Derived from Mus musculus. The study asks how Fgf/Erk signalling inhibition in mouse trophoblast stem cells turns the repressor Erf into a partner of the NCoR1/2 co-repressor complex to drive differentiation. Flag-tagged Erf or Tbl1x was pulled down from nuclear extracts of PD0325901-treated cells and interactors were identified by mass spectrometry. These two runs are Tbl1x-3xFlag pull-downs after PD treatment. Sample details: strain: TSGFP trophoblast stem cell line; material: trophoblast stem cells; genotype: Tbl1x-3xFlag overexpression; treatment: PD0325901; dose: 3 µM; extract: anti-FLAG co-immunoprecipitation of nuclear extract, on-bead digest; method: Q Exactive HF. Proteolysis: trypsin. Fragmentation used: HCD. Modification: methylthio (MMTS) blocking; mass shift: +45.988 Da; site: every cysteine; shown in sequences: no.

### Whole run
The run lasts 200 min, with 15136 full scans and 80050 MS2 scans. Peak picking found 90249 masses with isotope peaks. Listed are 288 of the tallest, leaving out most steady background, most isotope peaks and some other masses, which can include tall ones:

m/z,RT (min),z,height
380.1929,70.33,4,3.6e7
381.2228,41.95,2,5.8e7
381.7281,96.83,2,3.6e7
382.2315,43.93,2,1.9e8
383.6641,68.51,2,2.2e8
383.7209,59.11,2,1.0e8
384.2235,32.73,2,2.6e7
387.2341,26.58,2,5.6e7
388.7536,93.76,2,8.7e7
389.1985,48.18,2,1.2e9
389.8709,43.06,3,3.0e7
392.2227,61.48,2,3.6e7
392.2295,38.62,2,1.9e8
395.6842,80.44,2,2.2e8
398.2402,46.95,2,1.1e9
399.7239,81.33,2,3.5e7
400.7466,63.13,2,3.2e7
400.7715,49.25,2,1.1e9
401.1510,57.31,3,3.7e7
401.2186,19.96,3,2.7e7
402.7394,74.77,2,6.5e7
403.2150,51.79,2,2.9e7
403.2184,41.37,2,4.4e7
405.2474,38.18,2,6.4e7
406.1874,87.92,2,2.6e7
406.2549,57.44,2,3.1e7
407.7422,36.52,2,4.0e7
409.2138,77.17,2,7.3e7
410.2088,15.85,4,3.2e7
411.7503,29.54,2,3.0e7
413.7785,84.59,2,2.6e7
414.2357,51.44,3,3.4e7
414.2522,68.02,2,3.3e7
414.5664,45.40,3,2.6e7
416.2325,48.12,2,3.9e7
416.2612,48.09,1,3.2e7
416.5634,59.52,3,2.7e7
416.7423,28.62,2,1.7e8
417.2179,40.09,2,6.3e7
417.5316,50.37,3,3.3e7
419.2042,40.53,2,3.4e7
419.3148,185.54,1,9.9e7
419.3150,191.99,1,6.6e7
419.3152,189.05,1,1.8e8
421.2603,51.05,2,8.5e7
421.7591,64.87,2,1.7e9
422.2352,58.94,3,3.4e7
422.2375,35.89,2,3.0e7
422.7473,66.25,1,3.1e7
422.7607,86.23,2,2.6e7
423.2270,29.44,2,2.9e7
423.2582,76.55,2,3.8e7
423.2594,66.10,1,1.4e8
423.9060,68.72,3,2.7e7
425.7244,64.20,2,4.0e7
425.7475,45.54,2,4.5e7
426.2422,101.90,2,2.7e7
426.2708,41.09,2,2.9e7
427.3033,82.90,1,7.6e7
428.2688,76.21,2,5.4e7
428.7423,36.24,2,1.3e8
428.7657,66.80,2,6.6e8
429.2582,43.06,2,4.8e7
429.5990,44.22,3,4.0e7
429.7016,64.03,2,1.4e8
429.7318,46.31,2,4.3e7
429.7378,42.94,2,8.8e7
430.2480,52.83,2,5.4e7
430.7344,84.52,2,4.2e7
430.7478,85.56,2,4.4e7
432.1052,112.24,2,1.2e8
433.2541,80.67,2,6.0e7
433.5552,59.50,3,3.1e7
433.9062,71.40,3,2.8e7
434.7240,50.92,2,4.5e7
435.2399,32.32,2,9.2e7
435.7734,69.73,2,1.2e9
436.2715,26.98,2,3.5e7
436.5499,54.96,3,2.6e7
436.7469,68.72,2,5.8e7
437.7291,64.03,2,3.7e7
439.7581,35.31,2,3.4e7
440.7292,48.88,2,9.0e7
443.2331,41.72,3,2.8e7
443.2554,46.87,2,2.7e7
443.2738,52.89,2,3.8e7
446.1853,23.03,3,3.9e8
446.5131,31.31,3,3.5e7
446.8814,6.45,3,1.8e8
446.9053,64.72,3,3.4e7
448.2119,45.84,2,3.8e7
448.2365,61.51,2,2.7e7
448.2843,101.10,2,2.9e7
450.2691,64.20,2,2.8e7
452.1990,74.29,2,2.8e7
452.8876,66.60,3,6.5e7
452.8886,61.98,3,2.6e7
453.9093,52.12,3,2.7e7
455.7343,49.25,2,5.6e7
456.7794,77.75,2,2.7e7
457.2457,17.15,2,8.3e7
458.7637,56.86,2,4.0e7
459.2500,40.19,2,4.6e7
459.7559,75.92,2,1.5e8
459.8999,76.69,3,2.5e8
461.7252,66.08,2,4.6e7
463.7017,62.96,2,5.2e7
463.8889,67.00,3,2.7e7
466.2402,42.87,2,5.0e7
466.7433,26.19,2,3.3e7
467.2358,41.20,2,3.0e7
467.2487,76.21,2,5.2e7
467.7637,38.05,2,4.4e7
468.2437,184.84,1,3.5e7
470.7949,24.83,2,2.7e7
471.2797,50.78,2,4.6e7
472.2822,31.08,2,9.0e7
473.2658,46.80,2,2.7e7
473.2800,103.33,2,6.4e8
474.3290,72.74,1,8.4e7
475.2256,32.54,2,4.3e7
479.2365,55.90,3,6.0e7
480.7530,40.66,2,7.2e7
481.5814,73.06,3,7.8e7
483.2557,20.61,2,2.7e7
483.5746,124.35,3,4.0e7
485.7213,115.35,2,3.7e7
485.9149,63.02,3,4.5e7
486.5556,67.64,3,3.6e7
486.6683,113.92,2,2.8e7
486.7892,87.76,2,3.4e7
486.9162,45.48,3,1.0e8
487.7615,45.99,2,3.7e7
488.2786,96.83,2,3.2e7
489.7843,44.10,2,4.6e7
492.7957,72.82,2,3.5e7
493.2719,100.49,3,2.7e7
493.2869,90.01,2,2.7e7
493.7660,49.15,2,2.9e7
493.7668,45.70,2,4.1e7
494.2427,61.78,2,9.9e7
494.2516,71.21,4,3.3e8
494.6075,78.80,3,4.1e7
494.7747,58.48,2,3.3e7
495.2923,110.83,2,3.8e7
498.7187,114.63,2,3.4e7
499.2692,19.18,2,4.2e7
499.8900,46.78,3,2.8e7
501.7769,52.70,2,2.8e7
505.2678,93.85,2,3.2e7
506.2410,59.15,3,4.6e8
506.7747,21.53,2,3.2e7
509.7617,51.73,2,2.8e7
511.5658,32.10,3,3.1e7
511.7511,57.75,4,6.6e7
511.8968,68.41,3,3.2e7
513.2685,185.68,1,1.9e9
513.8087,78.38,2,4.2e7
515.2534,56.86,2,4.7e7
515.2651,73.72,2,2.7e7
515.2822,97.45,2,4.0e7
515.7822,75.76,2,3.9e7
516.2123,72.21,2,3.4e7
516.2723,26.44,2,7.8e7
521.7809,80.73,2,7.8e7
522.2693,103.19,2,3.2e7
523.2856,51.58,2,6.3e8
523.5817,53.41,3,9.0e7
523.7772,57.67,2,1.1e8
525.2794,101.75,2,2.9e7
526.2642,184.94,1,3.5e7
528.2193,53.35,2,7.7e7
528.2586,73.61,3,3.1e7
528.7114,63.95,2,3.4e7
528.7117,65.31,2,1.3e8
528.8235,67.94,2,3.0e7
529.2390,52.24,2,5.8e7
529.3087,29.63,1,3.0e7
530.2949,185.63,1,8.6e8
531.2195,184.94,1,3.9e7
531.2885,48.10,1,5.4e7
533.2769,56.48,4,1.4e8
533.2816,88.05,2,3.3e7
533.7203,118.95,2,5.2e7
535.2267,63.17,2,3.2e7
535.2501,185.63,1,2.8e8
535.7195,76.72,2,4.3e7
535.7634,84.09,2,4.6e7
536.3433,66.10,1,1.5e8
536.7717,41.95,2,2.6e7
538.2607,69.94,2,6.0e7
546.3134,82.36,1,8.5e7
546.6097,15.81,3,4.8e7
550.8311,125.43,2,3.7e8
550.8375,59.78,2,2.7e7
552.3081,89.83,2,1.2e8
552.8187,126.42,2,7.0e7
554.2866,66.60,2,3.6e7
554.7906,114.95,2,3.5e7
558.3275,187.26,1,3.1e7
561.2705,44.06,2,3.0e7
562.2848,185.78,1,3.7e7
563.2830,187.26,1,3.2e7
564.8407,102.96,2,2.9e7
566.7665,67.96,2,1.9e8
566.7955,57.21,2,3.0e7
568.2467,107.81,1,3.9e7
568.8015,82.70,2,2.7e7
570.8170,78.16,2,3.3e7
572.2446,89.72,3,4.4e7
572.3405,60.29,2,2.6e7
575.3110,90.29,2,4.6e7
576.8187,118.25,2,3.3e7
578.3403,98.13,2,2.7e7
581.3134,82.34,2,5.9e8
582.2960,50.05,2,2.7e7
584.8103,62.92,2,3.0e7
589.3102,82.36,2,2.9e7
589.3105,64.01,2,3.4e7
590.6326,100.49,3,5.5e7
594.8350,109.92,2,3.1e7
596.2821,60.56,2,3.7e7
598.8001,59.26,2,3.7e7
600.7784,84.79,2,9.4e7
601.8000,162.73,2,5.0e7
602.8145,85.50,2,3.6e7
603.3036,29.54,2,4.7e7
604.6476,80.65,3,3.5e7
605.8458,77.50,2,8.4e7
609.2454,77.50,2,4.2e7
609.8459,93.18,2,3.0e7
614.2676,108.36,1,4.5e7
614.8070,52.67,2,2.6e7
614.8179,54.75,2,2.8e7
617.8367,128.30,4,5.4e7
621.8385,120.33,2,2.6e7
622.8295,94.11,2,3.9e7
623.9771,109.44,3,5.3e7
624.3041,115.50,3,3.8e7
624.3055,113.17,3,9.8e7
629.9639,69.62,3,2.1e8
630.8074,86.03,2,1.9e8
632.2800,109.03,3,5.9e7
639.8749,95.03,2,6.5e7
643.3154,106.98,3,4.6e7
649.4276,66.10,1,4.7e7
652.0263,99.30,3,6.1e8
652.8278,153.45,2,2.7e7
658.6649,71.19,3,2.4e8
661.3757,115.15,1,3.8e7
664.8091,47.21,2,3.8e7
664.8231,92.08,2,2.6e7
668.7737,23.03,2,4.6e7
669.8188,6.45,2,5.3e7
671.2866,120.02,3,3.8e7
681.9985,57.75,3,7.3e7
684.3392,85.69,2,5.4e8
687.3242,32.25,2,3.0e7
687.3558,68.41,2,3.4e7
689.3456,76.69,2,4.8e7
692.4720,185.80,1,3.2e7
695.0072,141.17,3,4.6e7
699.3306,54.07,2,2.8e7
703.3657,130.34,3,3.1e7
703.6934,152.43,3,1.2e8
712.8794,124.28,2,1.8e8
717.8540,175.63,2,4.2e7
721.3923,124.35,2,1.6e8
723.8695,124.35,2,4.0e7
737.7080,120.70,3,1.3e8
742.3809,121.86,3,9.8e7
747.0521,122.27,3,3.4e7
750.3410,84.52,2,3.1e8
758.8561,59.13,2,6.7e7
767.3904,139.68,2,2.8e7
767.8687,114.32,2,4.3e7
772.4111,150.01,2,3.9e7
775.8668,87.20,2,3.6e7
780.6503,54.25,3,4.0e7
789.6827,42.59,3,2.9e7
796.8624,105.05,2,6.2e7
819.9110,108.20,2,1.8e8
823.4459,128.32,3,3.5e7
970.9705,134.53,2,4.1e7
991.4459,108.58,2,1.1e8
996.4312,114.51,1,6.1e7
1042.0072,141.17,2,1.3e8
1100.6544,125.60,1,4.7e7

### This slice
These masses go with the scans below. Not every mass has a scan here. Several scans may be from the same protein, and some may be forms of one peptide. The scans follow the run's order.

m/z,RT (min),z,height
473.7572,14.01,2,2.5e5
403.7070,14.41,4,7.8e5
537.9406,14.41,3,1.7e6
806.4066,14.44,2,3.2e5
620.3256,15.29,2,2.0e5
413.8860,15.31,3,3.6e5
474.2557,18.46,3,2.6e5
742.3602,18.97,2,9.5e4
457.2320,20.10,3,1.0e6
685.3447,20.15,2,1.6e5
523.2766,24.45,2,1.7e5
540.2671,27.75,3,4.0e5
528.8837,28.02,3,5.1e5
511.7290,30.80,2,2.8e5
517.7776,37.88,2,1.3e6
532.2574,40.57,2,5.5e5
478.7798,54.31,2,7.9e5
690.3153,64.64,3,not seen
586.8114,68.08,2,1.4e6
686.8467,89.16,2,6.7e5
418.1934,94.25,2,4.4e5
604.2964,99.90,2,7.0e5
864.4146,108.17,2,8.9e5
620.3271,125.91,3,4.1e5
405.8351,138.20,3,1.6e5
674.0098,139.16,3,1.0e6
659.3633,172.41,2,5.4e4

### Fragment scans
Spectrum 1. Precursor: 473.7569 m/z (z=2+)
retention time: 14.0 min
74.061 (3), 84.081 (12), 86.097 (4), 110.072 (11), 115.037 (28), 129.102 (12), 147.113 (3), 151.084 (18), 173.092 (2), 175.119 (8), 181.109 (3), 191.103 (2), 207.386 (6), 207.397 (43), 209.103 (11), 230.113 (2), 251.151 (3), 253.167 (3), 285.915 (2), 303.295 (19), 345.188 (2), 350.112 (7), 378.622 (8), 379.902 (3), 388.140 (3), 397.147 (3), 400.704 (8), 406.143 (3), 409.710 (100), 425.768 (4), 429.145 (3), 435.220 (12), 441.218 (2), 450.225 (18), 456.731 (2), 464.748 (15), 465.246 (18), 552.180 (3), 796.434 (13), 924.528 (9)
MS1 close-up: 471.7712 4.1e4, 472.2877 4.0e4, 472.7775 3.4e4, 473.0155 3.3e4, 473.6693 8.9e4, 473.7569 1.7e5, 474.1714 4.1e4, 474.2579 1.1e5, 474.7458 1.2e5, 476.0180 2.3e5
Suggested sequence: not identified

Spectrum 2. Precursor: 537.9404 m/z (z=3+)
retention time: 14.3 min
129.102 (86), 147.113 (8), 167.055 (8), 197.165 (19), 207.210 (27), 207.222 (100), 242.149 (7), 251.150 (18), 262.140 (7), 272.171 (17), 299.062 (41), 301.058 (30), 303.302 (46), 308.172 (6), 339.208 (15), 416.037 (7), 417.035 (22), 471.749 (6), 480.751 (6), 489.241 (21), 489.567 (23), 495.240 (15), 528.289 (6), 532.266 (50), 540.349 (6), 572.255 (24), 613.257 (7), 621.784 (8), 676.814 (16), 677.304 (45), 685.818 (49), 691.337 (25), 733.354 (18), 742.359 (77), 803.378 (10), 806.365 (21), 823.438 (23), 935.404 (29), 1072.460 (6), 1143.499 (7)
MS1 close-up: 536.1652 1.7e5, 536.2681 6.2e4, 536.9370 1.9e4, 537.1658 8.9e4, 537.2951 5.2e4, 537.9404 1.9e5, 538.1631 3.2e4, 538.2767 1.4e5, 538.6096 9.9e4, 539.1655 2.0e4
Suggested sequence: KIQVAHEDSGREDK
Match confidence: 99%
Peak annotations: 129.102 is y1-H2O | 147.113 is y1 | 242.149 is internal IQ | 262.140 is y2 | 308.172 is internal VAH | 339.208 is b6^2 | 495.240 is y13^3 | 532.266 is precursor-NH3^3 | 540.349 is b5 | 572.255 is y10^2 | 621.784 is y11^2 | 676.814 is y12-H2O^2 | 677.304 is y12-NH3^2 | 685.818 is y12^2 | 691.337 is y6 | 733.354 is b13^2 | 742.359 is y13^2 | 806.365 is y7 | 935.404 is y8 | 1072.460 is y9 | 1143.499 is y10

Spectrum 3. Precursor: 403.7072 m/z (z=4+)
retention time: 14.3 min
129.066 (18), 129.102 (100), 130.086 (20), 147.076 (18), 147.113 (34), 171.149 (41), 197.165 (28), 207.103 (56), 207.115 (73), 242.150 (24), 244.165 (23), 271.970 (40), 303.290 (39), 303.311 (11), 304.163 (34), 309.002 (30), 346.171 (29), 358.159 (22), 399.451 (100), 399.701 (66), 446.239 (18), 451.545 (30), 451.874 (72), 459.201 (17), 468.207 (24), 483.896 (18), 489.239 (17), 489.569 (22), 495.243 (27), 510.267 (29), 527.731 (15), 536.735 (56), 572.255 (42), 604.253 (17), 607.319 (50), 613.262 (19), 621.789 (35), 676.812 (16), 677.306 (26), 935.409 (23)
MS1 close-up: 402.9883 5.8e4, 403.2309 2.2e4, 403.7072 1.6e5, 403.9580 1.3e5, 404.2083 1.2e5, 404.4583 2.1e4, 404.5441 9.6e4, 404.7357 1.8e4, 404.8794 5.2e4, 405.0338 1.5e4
The same neutral mass as scan 2, in a different charge state and at about the same time. The peaks in common include that scan's y1, y8, y10^2, y11^2 and y13^3.
Suggested sequence: KIQVAHEDSGREDK
Match confidence: 99%
Peak annotations: 129.102 is y1-H2O | 130.086 is y1-NH3 | 147.113 is y1 | 346.171 is y6^2 | 358.159 is y9^3 | 399.451 is precursor-NH3^4 | 399.701 is precursor-NH3^4 isotope | 459.201 is y8-H2O^2 | 468.207 is y8^2 | 489.239 is b13^3 | 489.569 is b13^3 isotope | 495.243 is y13^3 | 527.731 is y9-H2O^2 | 536.735 is y9^2 | 572.255 is y10^2 | 621.789 is y11^2 | 676.812 is y12-H2O^2 | 677.306 is y12-NH3^2 | 935.409 is y8

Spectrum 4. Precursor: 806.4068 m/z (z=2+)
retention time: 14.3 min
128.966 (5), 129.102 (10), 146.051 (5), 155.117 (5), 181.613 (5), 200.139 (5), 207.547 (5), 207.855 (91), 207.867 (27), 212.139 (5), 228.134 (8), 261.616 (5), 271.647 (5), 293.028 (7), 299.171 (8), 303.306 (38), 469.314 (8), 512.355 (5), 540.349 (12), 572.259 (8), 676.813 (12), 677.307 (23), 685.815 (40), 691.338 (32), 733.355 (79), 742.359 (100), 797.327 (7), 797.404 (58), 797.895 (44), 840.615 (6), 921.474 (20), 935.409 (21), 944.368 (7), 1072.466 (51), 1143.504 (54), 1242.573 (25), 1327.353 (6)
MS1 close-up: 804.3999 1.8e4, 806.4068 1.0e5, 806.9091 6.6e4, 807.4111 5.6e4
Same neutral mass as scan 2, at another charge and at about the same time. Shared peaks include that scan's b13^2, y6, y8, y9, y10, y10^2, y12^2 and y13^2.
Suggested sequence: KIQVAHEDSGREDK
Match confidence: 99%
Peak annotations: 129.102 is y1-H2O | 200.139 is internal QV-CO | 228.134 is internal QV | 299.171 is internal QVA | 469.314 is b4 | 512.355 is a5 | 540.349 is b5 | 572.259 is y10^2 | 676.813 is y12-H2O^2 | 677.307 is y12-NH3^2 | 685.815 is y12^2 | 691.338 is y6 | 733.355 is b13^2 | 742.359 is y13^2 | 797.404 is precursor-H2O^2 | 797.895 is precursor-NH3^2 | 921.474 is b8 | 935.409 is y8 | 1072.466 is y9 | 1143.504 is y10 | 1242.573 is y11

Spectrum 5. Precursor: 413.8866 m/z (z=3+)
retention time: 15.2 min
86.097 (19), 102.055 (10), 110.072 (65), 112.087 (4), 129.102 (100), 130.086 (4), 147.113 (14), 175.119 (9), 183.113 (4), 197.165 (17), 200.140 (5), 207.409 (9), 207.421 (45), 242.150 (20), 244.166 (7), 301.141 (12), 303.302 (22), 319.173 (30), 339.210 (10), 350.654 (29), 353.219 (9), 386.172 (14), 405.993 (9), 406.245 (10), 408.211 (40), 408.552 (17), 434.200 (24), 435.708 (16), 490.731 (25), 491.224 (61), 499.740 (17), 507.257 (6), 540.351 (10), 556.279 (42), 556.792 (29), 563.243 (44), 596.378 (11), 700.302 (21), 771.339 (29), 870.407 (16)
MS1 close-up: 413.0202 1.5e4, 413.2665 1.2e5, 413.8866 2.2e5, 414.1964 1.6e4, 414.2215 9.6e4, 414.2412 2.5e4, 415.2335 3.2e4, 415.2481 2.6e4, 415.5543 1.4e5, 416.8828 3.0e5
Against scan 4, this peptide measures about 372.16 Da lighter. Recurring here: scan 4's b5. Shifted by that mass, divided by the ion's charge: scan 4's y6 to 319.173 (y3 here), y8 to 563.243 (y5 here), y9 to 700.302 (y6 here), y10 to 771.339 (y7 here), y10^2 to 386.172 (y7^2 here).
Suggested sequence: KIQVAHEDSGR
Match confidence: 99%
Peak annotations: 86.097 is L/I immonium | 102.055 is E immonium | 110.072 is H immonium | 112.087 is R-NH3 immonium | 175.119 is y1 | 242.150 is internal IQ | 319.173 is y3 | 339.210 is b6^2 | 350.654 is y6^2 | 353.219 is b3-NH3 | 386.172 is y7^2 | 408.211 is precursor-NH3^3 | 434.200 is y4 | 435.708 is y8^2 | 490.731 is y9-H2O^2 | 491.224 is y9-NH3^2 | 499.740 is y9^2 | 540.351 is b5 | 556.279 is y10^2 | 563.243 is y5 | 700.302 is y6 | 771.339 is y7 | 870.407 is y8

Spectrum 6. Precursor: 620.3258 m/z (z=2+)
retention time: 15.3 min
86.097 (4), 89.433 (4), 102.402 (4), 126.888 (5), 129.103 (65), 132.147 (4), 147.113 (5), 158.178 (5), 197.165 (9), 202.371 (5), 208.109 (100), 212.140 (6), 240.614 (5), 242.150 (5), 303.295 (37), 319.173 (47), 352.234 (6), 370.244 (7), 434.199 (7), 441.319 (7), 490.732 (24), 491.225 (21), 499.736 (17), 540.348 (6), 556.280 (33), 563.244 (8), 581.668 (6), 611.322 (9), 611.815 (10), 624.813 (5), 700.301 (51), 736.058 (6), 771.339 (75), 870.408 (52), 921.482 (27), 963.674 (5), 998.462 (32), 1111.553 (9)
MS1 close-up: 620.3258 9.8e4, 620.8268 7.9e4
The same neutral mass as scan 5, in a different charge state and at about the same time. Shared peaks include scan 5's y3, y4, y5, y6, y7, y8, y9^2 and y10^2.
Suggested sequence: KIQVAHEDSGR
Match confidence: 99%
Peak annotations: 86.097 is L/I immonium | 242.150 is internal IQ | 319.173 is y3 | 352.234 is b3-H2O | 370.244 is b3 | 434.199 is y4 | 490.732 is y9-H2O^2 | 491.225 is y9-NH3^2 | 499.736 is y9^2 | 540.348 is b5 | 556.280 is y10^2 | 563.244 is y5 | 611.322 is precursor-H2O^2 | 611.815 is precursor-NH3^2 | 700.301 is y6 | 771.339 is y7 | 870.408 is y8 | 921.482 is b8 | 998.462 is y9 | 1111.553 is y10

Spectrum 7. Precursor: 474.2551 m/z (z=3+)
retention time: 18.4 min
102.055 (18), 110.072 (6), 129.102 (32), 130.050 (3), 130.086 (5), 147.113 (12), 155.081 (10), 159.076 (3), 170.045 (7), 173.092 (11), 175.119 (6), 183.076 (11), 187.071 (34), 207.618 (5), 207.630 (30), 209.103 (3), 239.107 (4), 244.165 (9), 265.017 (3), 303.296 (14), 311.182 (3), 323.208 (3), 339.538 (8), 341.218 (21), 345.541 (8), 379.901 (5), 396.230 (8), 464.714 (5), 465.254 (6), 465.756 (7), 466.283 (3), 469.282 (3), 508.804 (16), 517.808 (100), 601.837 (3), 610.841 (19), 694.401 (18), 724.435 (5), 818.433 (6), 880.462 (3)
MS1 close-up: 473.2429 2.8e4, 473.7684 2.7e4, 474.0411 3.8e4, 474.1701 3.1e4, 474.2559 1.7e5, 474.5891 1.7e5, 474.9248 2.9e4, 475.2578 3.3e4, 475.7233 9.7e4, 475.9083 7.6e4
Suggested sequence: EAGEPGRPGTKPPK
Match confidence: 98%
Peak annotations: 102.055 is a1 | 129.102 is y1-H2O | 130.086 is y1-NH3 | 147.113 is y1 | 155.081 is internal PG | 159.076 is internal GT | 173.092 is a2 | 183.076 is b2-H2O | 187.071 is internal GE | 244.165 is y2 | 311.182 is internal PGR | 323.208 is y3-H2O | 341.218 is y3 | 465.254 is internal PGRPG | 469.282 is y9^2 | 508.804 is y10-H2O^2 | 517.808 is y10^2 | 601.837 is y12-H2O^2 | 610.841 is y12^2 | 724.435 is y7

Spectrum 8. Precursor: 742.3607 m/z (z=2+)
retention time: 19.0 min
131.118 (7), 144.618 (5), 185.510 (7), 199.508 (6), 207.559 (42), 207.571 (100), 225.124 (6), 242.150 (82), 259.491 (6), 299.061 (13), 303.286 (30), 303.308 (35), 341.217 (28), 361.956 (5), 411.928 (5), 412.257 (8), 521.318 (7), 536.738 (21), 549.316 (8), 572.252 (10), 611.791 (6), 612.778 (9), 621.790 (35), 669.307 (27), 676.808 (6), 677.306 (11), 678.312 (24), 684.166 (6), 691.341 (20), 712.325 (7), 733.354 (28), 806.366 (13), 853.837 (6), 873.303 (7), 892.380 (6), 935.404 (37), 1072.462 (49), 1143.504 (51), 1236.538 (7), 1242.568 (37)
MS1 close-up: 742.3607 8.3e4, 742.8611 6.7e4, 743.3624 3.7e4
Relative to scan 4, this peptide measures about 128.09 Da lighter. Recurring here: that scan's y6, y8, y9, y10, y10^2 and y11. Shifted by that mass, divided by the ion's charge: scan 4's b4 to 341.217 (b3 here), b5 to 412.257 (b4 here), b13^2 to 669.307 (b12^2 here).
Suggested sequence: IQVAHEDSGREDK
Match confidence: 99%
Peak annotations: 225.124 is b2-NH3 | 242.150 is b2 | 341.217 is b3 | 412.257 is b4 | 521.318 is a5 | 536.738 is y9^2 | 549.316 is b5 | 572.252 is y10^2 | 611.791 is b11^2 | 612.778 is y11-H2O^2 | 621.790 is y11^2 | 669.307 is b12^2 | 676.808 is y12-H2O^2 | 677.306 is y12-NH3^2 | 691.341 is y6 | 733.354 is precursor-H2O^2 | 806.366 is y7 | 935.404 is y8 | 1072.462 is y9 | 1143.504 is y10 | 1242.568 is y11

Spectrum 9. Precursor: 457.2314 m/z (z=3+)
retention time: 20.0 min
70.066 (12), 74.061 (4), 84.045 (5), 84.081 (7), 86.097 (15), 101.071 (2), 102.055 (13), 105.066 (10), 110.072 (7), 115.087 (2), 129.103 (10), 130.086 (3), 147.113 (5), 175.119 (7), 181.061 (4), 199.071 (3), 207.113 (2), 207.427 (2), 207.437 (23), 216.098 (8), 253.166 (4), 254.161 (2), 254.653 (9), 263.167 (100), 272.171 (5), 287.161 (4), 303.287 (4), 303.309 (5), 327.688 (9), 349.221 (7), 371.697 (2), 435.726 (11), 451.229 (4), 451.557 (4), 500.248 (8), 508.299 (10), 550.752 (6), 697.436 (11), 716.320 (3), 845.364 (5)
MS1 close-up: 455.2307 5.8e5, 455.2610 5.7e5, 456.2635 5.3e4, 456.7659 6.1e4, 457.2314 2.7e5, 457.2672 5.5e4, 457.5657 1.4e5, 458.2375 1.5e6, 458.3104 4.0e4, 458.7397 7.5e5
Suggested sequence: IRDDSEEPRPR
Match confidence: 99%
Peak annotations: 70.066 is P immonium | 84.045 is E-H2O immonium | 86.097 is L/I immonium | 102.055 is E immonium | 175.119 is y1 | 253.166 is b2-NH3 | 254.161 is y2-H2O | 254.653 is y4-NH3^2 | 263.167 is y4^2 | 272.171 is y2 | 327.688 is y5^2 | 435.726 is y7^2 | 451.229 is precursor-H2O^3 | 451.557 is precursor-NH3^3 | 500.248 is b4 | 508.299 is y4-NH3 | 550.752 is y9^2 | 716.320 is b6 | 845.364 is b7

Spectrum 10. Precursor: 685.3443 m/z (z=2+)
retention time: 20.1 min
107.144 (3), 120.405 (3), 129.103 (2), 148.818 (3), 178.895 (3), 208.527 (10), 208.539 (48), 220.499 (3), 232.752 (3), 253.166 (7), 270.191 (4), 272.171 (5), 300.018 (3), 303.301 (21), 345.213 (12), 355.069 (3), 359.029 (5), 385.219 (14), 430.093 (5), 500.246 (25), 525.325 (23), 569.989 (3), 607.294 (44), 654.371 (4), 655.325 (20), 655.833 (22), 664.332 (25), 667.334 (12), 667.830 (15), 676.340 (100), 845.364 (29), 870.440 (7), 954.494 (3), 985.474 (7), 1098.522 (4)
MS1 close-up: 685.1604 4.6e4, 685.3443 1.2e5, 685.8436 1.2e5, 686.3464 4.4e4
Same neutral mass as scan 9, at another charge and at about the same time. The peaks in common include that scan's b4, b7 and y2.
Suggested sequence: IRDDSEEPRPR
Match confidence: 99%
Peak annotations: 253.166 is b2-NH3 | 270.191 is b2 | 272.171 is y2 | 385.219 is b3 | 500.246 is b4 | 525.325 is y4 | 654.371 is y5 | 676.340 is precursor-H2O^2 | 845.364 is b7 | 870.440 is y7 | 985.474 is y8 | 1098.522 is b9

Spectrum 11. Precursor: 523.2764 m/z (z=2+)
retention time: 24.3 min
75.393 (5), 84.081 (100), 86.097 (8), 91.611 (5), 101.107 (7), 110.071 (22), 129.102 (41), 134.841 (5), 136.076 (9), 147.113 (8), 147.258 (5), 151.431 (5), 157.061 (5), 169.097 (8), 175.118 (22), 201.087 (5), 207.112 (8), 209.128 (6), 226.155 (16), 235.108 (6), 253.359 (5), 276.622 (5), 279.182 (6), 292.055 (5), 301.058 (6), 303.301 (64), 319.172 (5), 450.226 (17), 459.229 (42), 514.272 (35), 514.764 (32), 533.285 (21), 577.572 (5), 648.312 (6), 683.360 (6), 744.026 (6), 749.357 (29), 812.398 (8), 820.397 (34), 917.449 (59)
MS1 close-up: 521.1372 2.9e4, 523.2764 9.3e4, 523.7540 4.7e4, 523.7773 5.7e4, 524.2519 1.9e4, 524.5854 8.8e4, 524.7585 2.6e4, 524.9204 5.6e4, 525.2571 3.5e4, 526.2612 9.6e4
Suggested sequence: KPATDGMAVR
Match confidence: 99%
Peak annotations: 84.081 is K-NH3 immonium | 101.107 is a1 | 169.097 is internal PA | 175.118 is y1 | 209.128 is b2-NH3 | 226.155 is b2 | 279.182 is b3-H2O | 450.226 is y9-H2O^2 | 459.229 is y9^2 | 514.272 is precursor-H2O^2 | 514.764 is precursor-NH3^2 | 533.285 is y5 | 648.312 is y6 | 749.357 is y7 | 820.397 is y8 | 917.449 is y9

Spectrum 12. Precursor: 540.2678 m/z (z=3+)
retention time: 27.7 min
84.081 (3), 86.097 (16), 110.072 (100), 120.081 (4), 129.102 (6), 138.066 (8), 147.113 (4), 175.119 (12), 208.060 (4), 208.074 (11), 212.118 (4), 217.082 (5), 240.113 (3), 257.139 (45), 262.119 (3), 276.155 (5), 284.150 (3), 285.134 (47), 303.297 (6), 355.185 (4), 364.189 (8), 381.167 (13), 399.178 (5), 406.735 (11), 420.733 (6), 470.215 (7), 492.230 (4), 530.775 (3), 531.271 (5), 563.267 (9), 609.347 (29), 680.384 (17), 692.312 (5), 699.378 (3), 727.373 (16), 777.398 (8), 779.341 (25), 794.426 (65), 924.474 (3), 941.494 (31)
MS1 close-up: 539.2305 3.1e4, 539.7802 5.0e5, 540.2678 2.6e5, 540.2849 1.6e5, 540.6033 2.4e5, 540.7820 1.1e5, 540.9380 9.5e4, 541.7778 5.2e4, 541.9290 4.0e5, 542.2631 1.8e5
Suggested sequence: RKEPSEISEASEEK
Match confidence: 99%
Peak annotations: 84.081 is K-NH3 immonium | 86.097 is L/I immonium | 129.102 is y1-H2O | 147.113 is y1 | 276.155 is y2 | 355.185 is b6-H2O^2 | 364.189 is b6^2 | 381.167 is y7-H2O^2 | 420.733 is b7^2 | 492.230 is y4 | 563.267 is y5 | 692.312 is y6 | 699.378 is a6 | 727.373 is b6 | 779.341 is y7
Probably mixed in: HFNAPSHIR, 2+, precursor 539.78. Ions: 175.119 is y1 | 285.134 is b2 | 399.178 is b3 | 470.215 is b4 | 609.347 is y5 | 680.384 is y6 | 794.426 is y7 | 941.494 is y8

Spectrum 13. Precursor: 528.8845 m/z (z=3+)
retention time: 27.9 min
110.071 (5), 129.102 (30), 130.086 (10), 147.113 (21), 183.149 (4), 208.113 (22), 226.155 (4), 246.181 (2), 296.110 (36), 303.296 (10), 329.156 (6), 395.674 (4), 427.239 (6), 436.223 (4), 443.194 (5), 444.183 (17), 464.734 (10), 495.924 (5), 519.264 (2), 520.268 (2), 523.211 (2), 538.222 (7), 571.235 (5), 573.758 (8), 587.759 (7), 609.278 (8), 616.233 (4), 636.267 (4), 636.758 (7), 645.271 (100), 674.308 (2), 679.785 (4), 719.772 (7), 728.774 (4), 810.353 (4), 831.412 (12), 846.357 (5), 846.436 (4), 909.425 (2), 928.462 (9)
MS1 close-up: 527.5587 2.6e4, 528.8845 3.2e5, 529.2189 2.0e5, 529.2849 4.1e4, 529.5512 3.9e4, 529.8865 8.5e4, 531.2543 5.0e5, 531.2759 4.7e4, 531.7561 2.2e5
Suggested sequence: RGDDGDRDSTVDCK
Match confidence: 99%
Peak annotations: 129.102 is y1-H2O | 130.086 is y1-NH3 | 147.113 is y1 | 296.110 is y2 | 329.156 is b3 | 444.183 is b4 | 523.211 is precursor-NH3^3 | 538.222 is b10^2 | 571.235 is y10^2 | 587.759 is b11^2 | 616.233 is b6 | 636.267 is b12-H2O^2 | 636.758 is b12-NH3^2 | 645.271 is b12^2 | 719.772 is b13^2

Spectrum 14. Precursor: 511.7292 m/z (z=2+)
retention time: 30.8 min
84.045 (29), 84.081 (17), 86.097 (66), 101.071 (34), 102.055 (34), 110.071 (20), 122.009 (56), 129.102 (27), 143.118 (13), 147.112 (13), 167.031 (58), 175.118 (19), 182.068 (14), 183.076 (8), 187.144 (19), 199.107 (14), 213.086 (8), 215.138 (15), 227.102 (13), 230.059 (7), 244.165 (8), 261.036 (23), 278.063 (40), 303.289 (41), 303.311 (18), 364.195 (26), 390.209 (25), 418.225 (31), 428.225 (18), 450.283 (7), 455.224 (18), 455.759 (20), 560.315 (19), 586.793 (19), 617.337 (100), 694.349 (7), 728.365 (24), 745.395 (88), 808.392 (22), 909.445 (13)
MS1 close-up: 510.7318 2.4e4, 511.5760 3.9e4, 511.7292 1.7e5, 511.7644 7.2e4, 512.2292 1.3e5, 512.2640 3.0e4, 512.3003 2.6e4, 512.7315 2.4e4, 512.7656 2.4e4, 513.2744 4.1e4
Suggested sequence: CQQGGINTR
Match confidence: 99%
Peak annotations: 84.045 is Q-NH3 immonium | 86.097 is L/I immonium | 101.071 is Q immonium | 122.009 is a1 | 175.118 is y1 | 261.036 is b2-NH3 | 278.063 is b2 | 364.195 is y7-H2O^2 | 390.209 is y3 | 428.225 is y8-H2O^2 | 560.315 is y5 | 617.337 is y6 | 728.365 is y7-NH3 | 745.395 is y7

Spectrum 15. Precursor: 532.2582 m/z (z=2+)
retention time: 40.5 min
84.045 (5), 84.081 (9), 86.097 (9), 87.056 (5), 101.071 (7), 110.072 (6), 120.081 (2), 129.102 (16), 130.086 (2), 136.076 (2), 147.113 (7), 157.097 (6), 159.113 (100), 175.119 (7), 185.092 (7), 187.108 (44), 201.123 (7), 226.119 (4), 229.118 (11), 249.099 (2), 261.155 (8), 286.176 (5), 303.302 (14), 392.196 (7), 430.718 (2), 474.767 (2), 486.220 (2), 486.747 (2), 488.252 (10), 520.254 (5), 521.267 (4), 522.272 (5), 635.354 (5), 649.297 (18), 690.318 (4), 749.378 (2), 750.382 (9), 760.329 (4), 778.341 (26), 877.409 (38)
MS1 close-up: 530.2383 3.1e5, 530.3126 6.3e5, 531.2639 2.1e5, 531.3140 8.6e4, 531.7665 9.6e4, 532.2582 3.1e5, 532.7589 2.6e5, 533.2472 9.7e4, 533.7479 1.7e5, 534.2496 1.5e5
Suggested sequence: SVVEEQMNK
Match confidence: 99%
Peak annotations: 84.045 is E-H2O immonium | 84.081 is K-NH3 immonium | 87.056 is N immonium | 101.071 is Q immonium | 129.102 is y1-H2O | 130.086 is y1-NH3 | 147.113 is y1 | 159.113 is a2 | 187.108 is b2 | 201.123 is internal VE-CO | 229.118 is internal VE | 261.155 is y2 | 286.176 is b3 | 392.196 is y3 | 486.220 is internal VEEQ | 520.254 is y4 | 649.297 is y5 | 760.329 is y6-H2O | 778.341 is y6 | 877.409 is y7

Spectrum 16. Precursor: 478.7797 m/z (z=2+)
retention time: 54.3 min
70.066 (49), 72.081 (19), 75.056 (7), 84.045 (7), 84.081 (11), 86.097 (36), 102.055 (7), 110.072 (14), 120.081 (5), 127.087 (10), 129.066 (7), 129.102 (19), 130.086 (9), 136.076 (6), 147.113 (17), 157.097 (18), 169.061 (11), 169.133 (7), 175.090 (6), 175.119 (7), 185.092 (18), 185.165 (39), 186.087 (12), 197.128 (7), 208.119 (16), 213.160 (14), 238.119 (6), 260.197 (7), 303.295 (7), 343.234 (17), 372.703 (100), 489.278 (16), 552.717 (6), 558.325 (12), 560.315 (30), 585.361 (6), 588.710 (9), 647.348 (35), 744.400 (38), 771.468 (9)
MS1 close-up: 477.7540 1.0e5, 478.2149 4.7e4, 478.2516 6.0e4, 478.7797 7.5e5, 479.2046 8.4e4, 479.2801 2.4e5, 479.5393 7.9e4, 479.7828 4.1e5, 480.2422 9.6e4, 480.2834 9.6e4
Suggested sequence: VLPSAGTVGR
Match confidence: 99%
Peak annotations: 70.066 is P immonium | 72.081 is V immonium | 86.097 is L/I immonium | 129.066 is internal AG | 129.102 is internal VG-CO | 157.097 is internal VG | 175.119 is y1 | 185.092 is internal PS | 185.165 is a2 | 213.160 is b2 | 372.703 is y8^2 | 489.278 is y5 | 560.315 is y6 | 647.348 is y7 | 744.400 is y8

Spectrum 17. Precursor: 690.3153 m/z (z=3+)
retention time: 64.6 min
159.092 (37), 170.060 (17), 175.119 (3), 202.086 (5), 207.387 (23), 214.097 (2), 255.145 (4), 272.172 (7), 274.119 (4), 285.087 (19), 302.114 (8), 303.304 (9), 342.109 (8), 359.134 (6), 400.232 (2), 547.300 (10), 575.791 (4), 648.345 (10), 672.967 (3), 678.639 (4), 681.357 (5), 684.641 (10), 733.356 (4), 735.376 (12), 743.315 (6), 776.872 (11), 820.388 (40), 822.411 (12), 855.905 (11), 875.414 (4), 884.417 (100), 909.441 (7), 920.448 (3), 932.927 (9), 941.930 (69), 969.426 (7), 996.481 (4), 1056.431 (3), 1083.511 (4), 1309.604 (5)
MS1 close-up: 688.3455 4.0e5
Suggested sequence: WDGASSRPESSSSSTFQPR
Match confidence: 99%
Peak annotations: 159.092 is W immonium | 175.119 is y1 | 255.145 is y2-NH3 | 272.172 is y2 | 274.119 is a2 | 302.114 is b2 | 359.134 is b3 | 400.232 is y3 | 547.300 is y4 | 648.345 is y5 | 684.641 is precursor-NH3^3 | 733.356 is y13^2 | 735.376 is y6 | 743.315 is b7-NH3 | 776.872 is y14^2 | 820.388 is y15^2 | 822.411 is y7 | 855.905 is y16^2 | 875.414 is y17-H2O^2 | 884.417 is y17^2 | 909.441 is y8 | 932.927 is y18-H2O^2 | 941.930 is y18^2 | 996.481 is y9 | 1056.431 is b10-NH3 | 1083.511 is y10 | 1309.604 is y12

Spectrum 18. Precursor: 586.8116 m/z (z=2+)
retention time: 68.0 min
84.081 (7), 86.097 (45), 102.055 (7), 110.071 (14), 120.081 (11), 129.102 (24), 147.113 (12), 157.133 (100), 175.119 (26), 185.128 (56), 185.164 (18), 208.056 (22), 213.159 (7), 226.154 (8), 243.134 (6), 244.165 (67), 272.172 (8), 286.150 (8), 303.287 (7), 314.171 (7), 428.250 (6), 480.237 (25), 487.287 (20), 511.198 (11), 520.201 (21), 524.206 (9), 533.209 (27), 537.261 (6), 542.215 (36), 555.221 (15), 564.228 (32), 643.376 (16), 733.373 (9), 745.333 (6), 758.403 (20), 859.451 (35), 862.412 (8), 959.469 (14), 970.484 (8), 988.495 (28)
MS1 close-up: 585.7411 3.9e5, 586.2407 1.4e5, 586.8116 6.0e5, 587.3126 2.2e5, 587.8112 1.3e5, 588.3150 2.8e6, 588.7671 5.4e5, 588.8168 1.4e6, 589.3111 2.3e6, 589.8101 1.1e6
Suggested sequence: ALETDGVSGVPK
Match confidence: 99%
Peak annotations: 84.081 is K-NH3 immonium | 86.097 is L/I immonium | 102.055 is E immonium | 129.102 is y1-H2O | 147.113 is y1 | 157.133 is a2 | 185.128 is b2 | 226.154 is y2-H2O | 243.134 is internal LE | 244.165 is y2 | 314.171 is b3 | 487.287 is y5 | 643.376 is y7 | 758.403 is y8 | 859.451 is y9 | 970.484 is y10-H2O | 988.495 is y10

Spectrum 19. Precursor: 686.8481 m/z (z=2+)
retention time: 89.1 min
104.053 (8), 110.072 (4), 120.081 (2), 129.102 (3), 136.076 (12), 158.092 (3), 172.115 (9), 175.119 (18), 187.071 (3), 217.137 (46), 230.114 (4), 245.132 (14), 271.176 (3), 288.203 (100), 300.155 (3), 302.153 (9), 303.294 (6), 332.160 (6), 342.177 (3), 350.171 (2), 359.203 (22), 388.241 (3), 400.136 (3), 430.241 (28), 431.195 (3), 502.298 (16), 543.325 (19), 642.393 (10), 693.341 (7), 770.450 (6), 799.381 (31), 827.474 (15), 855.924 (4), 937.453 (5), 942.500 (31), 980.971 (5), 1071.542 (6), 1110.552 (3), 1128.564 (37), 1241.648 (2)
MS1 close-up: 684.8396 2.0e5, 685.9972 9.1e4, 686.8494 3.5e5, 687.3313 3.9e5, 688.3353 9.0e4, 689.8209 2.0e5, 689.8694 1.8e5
Suggested sequence: MLGEN(deam)GQVIAPSR
Match confidence: 99%
Peak annotations: 104.053 is M immonium | 158.092 is y1-NH3 | 175.119 is y1 | 187.071 is internal GE | 217.137 is a2 | 245.132 is b2 | 300.155 is internal LGE | 302.153 is b3 | 342.177 is y3-NH3 | 359.203 is y3 | 430.241 is y4 | 431.195 is b4 | 543.325 is y5 | 642.393 is y6 | 770.450 is y7 | 827.474 is y8 | 942.500 is y9 | 1071.542 is y10 | 1110.552 is y11-H2O | 1128.564 is y11 | 1241.648 is y12

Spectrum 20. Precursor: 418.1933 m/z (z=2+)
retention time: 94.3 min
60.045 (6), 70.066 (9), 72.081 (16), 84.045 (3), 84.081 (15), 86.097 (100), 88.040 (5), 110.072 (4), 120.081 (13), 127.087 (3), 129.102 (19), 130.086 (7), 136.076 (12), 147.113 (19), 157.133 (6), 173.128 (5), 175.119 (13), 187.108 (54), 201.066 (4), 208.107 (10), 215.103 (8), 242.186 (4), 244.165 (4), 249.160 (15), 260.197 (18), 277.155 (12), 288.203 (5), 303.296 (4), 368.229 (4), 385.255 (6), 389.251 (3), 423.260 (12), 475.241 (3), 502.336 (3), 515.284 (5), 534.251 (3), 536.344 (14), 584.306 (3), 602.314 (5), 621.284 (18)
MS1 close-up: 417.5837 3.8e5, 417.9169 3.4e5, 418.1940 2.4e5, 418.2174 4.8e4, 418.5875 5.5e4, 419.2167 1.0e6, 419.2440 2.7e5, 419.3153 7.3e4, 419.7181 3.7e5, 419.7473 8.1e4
Suggested sequence: DVSCPIR
Match confidence: 95%
Peak annotations: 60.045 is S immonium | 70.066 is P immonium | 72.081 is V immonium | 86.097 is L/I immonium | 88.040 is a1 | 175.119 is y1 | 187.108 is a2 | 215.103 is b2 | 288.203 is y2 | 368.229 is y3-NH3 | 385.255 is y3 | 534.251 is y4 | 621.284 is y5

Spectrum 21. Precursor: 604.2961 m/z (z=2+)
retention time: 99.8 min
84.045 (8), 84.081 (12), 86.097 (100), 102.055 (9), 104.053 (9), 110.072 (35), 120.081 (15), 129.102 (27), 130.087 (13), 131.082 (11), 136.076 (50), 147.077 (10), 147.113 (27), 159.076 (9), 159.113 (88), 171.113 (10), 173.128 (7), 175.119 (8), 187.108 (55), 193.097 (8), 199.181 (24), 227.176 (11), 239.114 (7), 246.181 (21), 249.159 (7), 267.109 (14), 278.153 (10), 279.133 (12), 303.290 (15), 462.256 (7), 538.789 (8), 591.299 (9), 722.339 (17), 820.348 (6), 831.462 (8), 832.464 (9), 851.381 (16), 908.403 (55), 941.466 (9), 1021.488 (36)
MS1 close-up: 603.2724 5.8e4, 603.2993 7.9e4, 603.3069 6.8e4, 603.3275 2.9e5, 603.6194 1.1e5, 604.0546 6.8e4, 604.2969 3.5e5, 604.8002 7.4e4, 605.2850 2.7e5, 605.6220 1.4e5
Suggested sequence: SVLGEMETDVK
Match confidence: 99%
Peak annotations: 84.045 is E-H2O immonium | 84.081 is K-NH3 immonium | 86.097 is L/I immonium | 102.055 is E immonium | 104.053 is M immonium | 129.102 is y1-H2O | 130.087 is y1-NH3 | 147.113 is y1 | 159.113 is a2 | 171.113 is internal LG | 187.108 is b2 | 246.181 is y2 | 462.256 is y4 | 591.299 is y5 | 722.339 is y6 | 851.381 is y7 | 908.403 is y8 | 1021.488 is y9

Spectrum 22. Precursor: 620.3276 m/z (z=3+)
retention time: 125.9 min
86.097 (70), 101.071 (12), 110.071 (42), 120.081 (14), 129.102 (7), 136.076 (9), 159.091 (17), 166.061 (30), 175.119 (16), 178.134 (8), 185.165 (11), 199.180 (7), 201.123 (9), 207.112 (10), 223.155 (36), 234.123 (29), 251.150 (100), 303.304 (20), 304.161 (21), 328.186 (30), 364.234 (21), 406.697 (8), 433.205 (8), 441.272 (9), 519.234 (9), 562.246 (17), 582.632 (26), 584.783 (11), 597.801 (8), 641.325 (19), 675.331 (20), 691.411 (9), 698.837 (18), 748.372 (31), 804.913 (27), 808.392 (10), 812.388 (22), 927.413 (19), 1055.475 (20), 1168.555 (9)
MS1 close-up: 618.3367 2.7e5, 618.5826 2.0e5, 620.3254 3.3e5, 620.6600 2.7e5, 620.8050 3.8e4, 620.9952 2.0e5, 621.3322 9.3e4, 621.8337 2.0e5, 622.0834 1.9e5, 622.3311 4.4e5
Suggested sequence: LHIVDLLQDHLEEER
Match confidence: 99%
Peak annotations: 86.097 is L/I immonium | 101.071 is Q immonium | 110.071 is H immonium | 175.119 is y1 | 223.155 is a2 | 251.150 is b2 | 304.161 is y2 | 328.186 is internal IVD | 364.234 is b3 | 406.697 is y6^2 | 433.205 is y3 | 441.272 is internal IVDL | 519.234 is y8-H2O^2 | 562.246 is y4 | 582.632 is y14^3 | 584.783 is y9^2 | 641.325 is y10^2 | 675.331 is y5 | 691.411 is b6 | 698.837 is y11^2 | 748.372 is y12^2 | 804.913 is y13^2 | 812.388 is y6 | 927.413 is y7 | 1055.475 is y8 | 1168.555 is y9

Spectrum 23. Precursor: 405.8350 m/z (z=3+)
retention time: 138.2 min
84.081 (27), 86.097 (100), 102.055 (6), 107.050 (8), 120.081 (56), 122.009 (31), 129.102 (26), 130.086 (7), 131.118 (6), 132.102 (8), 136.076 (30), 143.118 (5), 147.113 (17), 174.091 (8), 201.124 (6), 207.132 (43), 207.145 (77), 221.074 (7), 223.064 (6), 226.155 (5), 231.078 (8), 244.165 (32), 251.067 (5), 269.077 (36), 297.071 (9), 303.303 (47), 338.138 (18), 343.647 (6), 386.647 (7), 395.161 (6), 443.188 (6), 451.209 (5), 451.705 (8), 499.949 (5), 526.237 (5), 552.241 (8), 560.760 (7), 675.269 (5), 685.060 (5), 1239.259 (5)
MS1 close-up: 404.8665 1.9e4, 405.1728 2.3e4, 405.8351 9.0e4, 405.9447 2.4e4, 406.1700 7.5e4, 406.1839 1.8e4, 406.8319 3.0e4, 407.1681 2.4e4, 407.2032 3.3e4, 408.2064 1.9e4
Suggested sequence: unknown

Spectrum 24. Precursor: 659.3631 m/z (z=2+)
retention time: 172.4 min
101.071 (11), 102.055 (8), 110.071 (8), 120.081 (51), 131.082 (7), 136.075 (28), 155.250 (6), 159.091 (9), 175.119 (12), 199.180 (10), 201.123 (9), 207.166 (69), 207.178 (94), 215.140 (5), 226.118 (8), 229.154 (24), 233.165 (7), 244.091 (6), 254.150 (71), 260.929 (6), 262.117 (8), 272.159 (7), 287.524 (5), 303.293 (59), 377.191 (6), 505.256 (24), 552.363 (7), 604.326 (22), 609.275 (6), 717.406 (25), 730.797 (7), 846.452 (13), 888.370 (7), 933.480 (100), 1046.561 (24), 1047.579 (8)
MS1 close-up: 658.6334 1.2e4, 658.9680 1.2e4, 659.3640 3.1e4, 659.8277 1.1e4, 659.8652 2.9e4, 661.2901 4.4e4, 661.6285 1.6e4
Suggested sequence: GTLISELVQAMR
Match confidence: 99%
Peak annotations: 101.071 is Q immonium | 102.055 is E immonium | 131.082 is a2 | 175.119 is y1 | 201.123 is internal IS | 215.140 is internal TL | 254.150 is b3-H2O | 272.159 is b3 | 377.191 is y3 | 505.256 is y4 | 604.326 is y5 | 717.406 is y6 | 846.452 is y7 | 933.480 is y8 | 1046.561 is y9

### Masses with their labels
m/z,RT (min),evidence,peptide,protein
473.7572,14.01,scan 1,no label,-
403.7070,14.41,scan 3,KIQVAHEDSGREDK,Cul7
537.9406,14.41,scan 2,KIQVAHEDSGREDK,Cul7
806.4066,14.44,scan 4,KIQVAHEDSGREDK,Cul7
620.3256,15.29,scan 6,KIQVAHEDSGR,Cul7
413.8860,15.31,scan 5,KIQVAHEDSGR,Cul7
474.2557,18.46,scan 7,EAGEPGRPGTKPPK,Setd1a
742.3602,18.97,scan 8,IQVAHEDSGREDK,Cul7
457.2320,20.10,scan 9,IRDDSEEPRPR,Cul7
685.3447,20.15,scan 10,IRDDSEEPRPR,Cul7
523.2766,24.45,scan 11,KPATDGMAVR,Sap130
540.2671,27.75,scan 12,RKEPSEISEASEEK,Setd1a
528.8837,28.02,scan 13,RGDDGDRDSTVDCK,Cul7
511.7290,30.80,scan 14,CQQGGINTR,Cul7
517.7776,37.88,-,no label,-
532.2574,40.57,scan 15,SVVEEQMNK,Cul7
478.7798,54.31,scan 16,VLPSAGTVGR,Setd1a
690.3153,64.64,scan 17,WDGASSRPESSSSSTFQPR,Cul7
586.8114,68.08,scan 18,ALETDGVSGVPK,Suz12
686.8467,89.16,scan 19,MLGEN(deam)GQVIAPSR,Cul7
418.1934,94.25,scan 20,DVSCPIR,Suz12
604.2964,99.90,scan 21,SVLGEMETDVK,Cul7
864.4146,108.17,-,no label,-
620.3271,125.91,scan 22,LHIVDLLQDHLEEER,Cul7
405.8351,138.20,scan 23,no label,-
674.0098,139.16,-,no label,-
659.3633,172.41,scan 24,GTLISELVQAMR,Cul7

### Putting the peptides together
- Scans 2, 3, 4, 5, 6, 8, 9, 10, 13, 14, 15, 17, 19, 21, 22 and 24: 12 peptides of Cullin-7 (Cul7, Q8VE73). These scans cover residues 47-60, 80-92, 103-113, 299-329, 499-513, 931-939, 1128-1136, 1318-1331 and 1518-1528 of its 1689 residues.
- Scans 7, 12 and 16: 3 peptides of Histone-lysine N-methyltransferase SETD1A (Setd1a, E9PYH6). These scans cover residues 799-808, 912-925 and 945-958 of its 1716 residues.
- Scans 18 and 20: 2 peptides of Polycomb protein Suz12 (Suz12, Q80U70). These scans cover residues 200-206 and 723-734 of its 741 residues.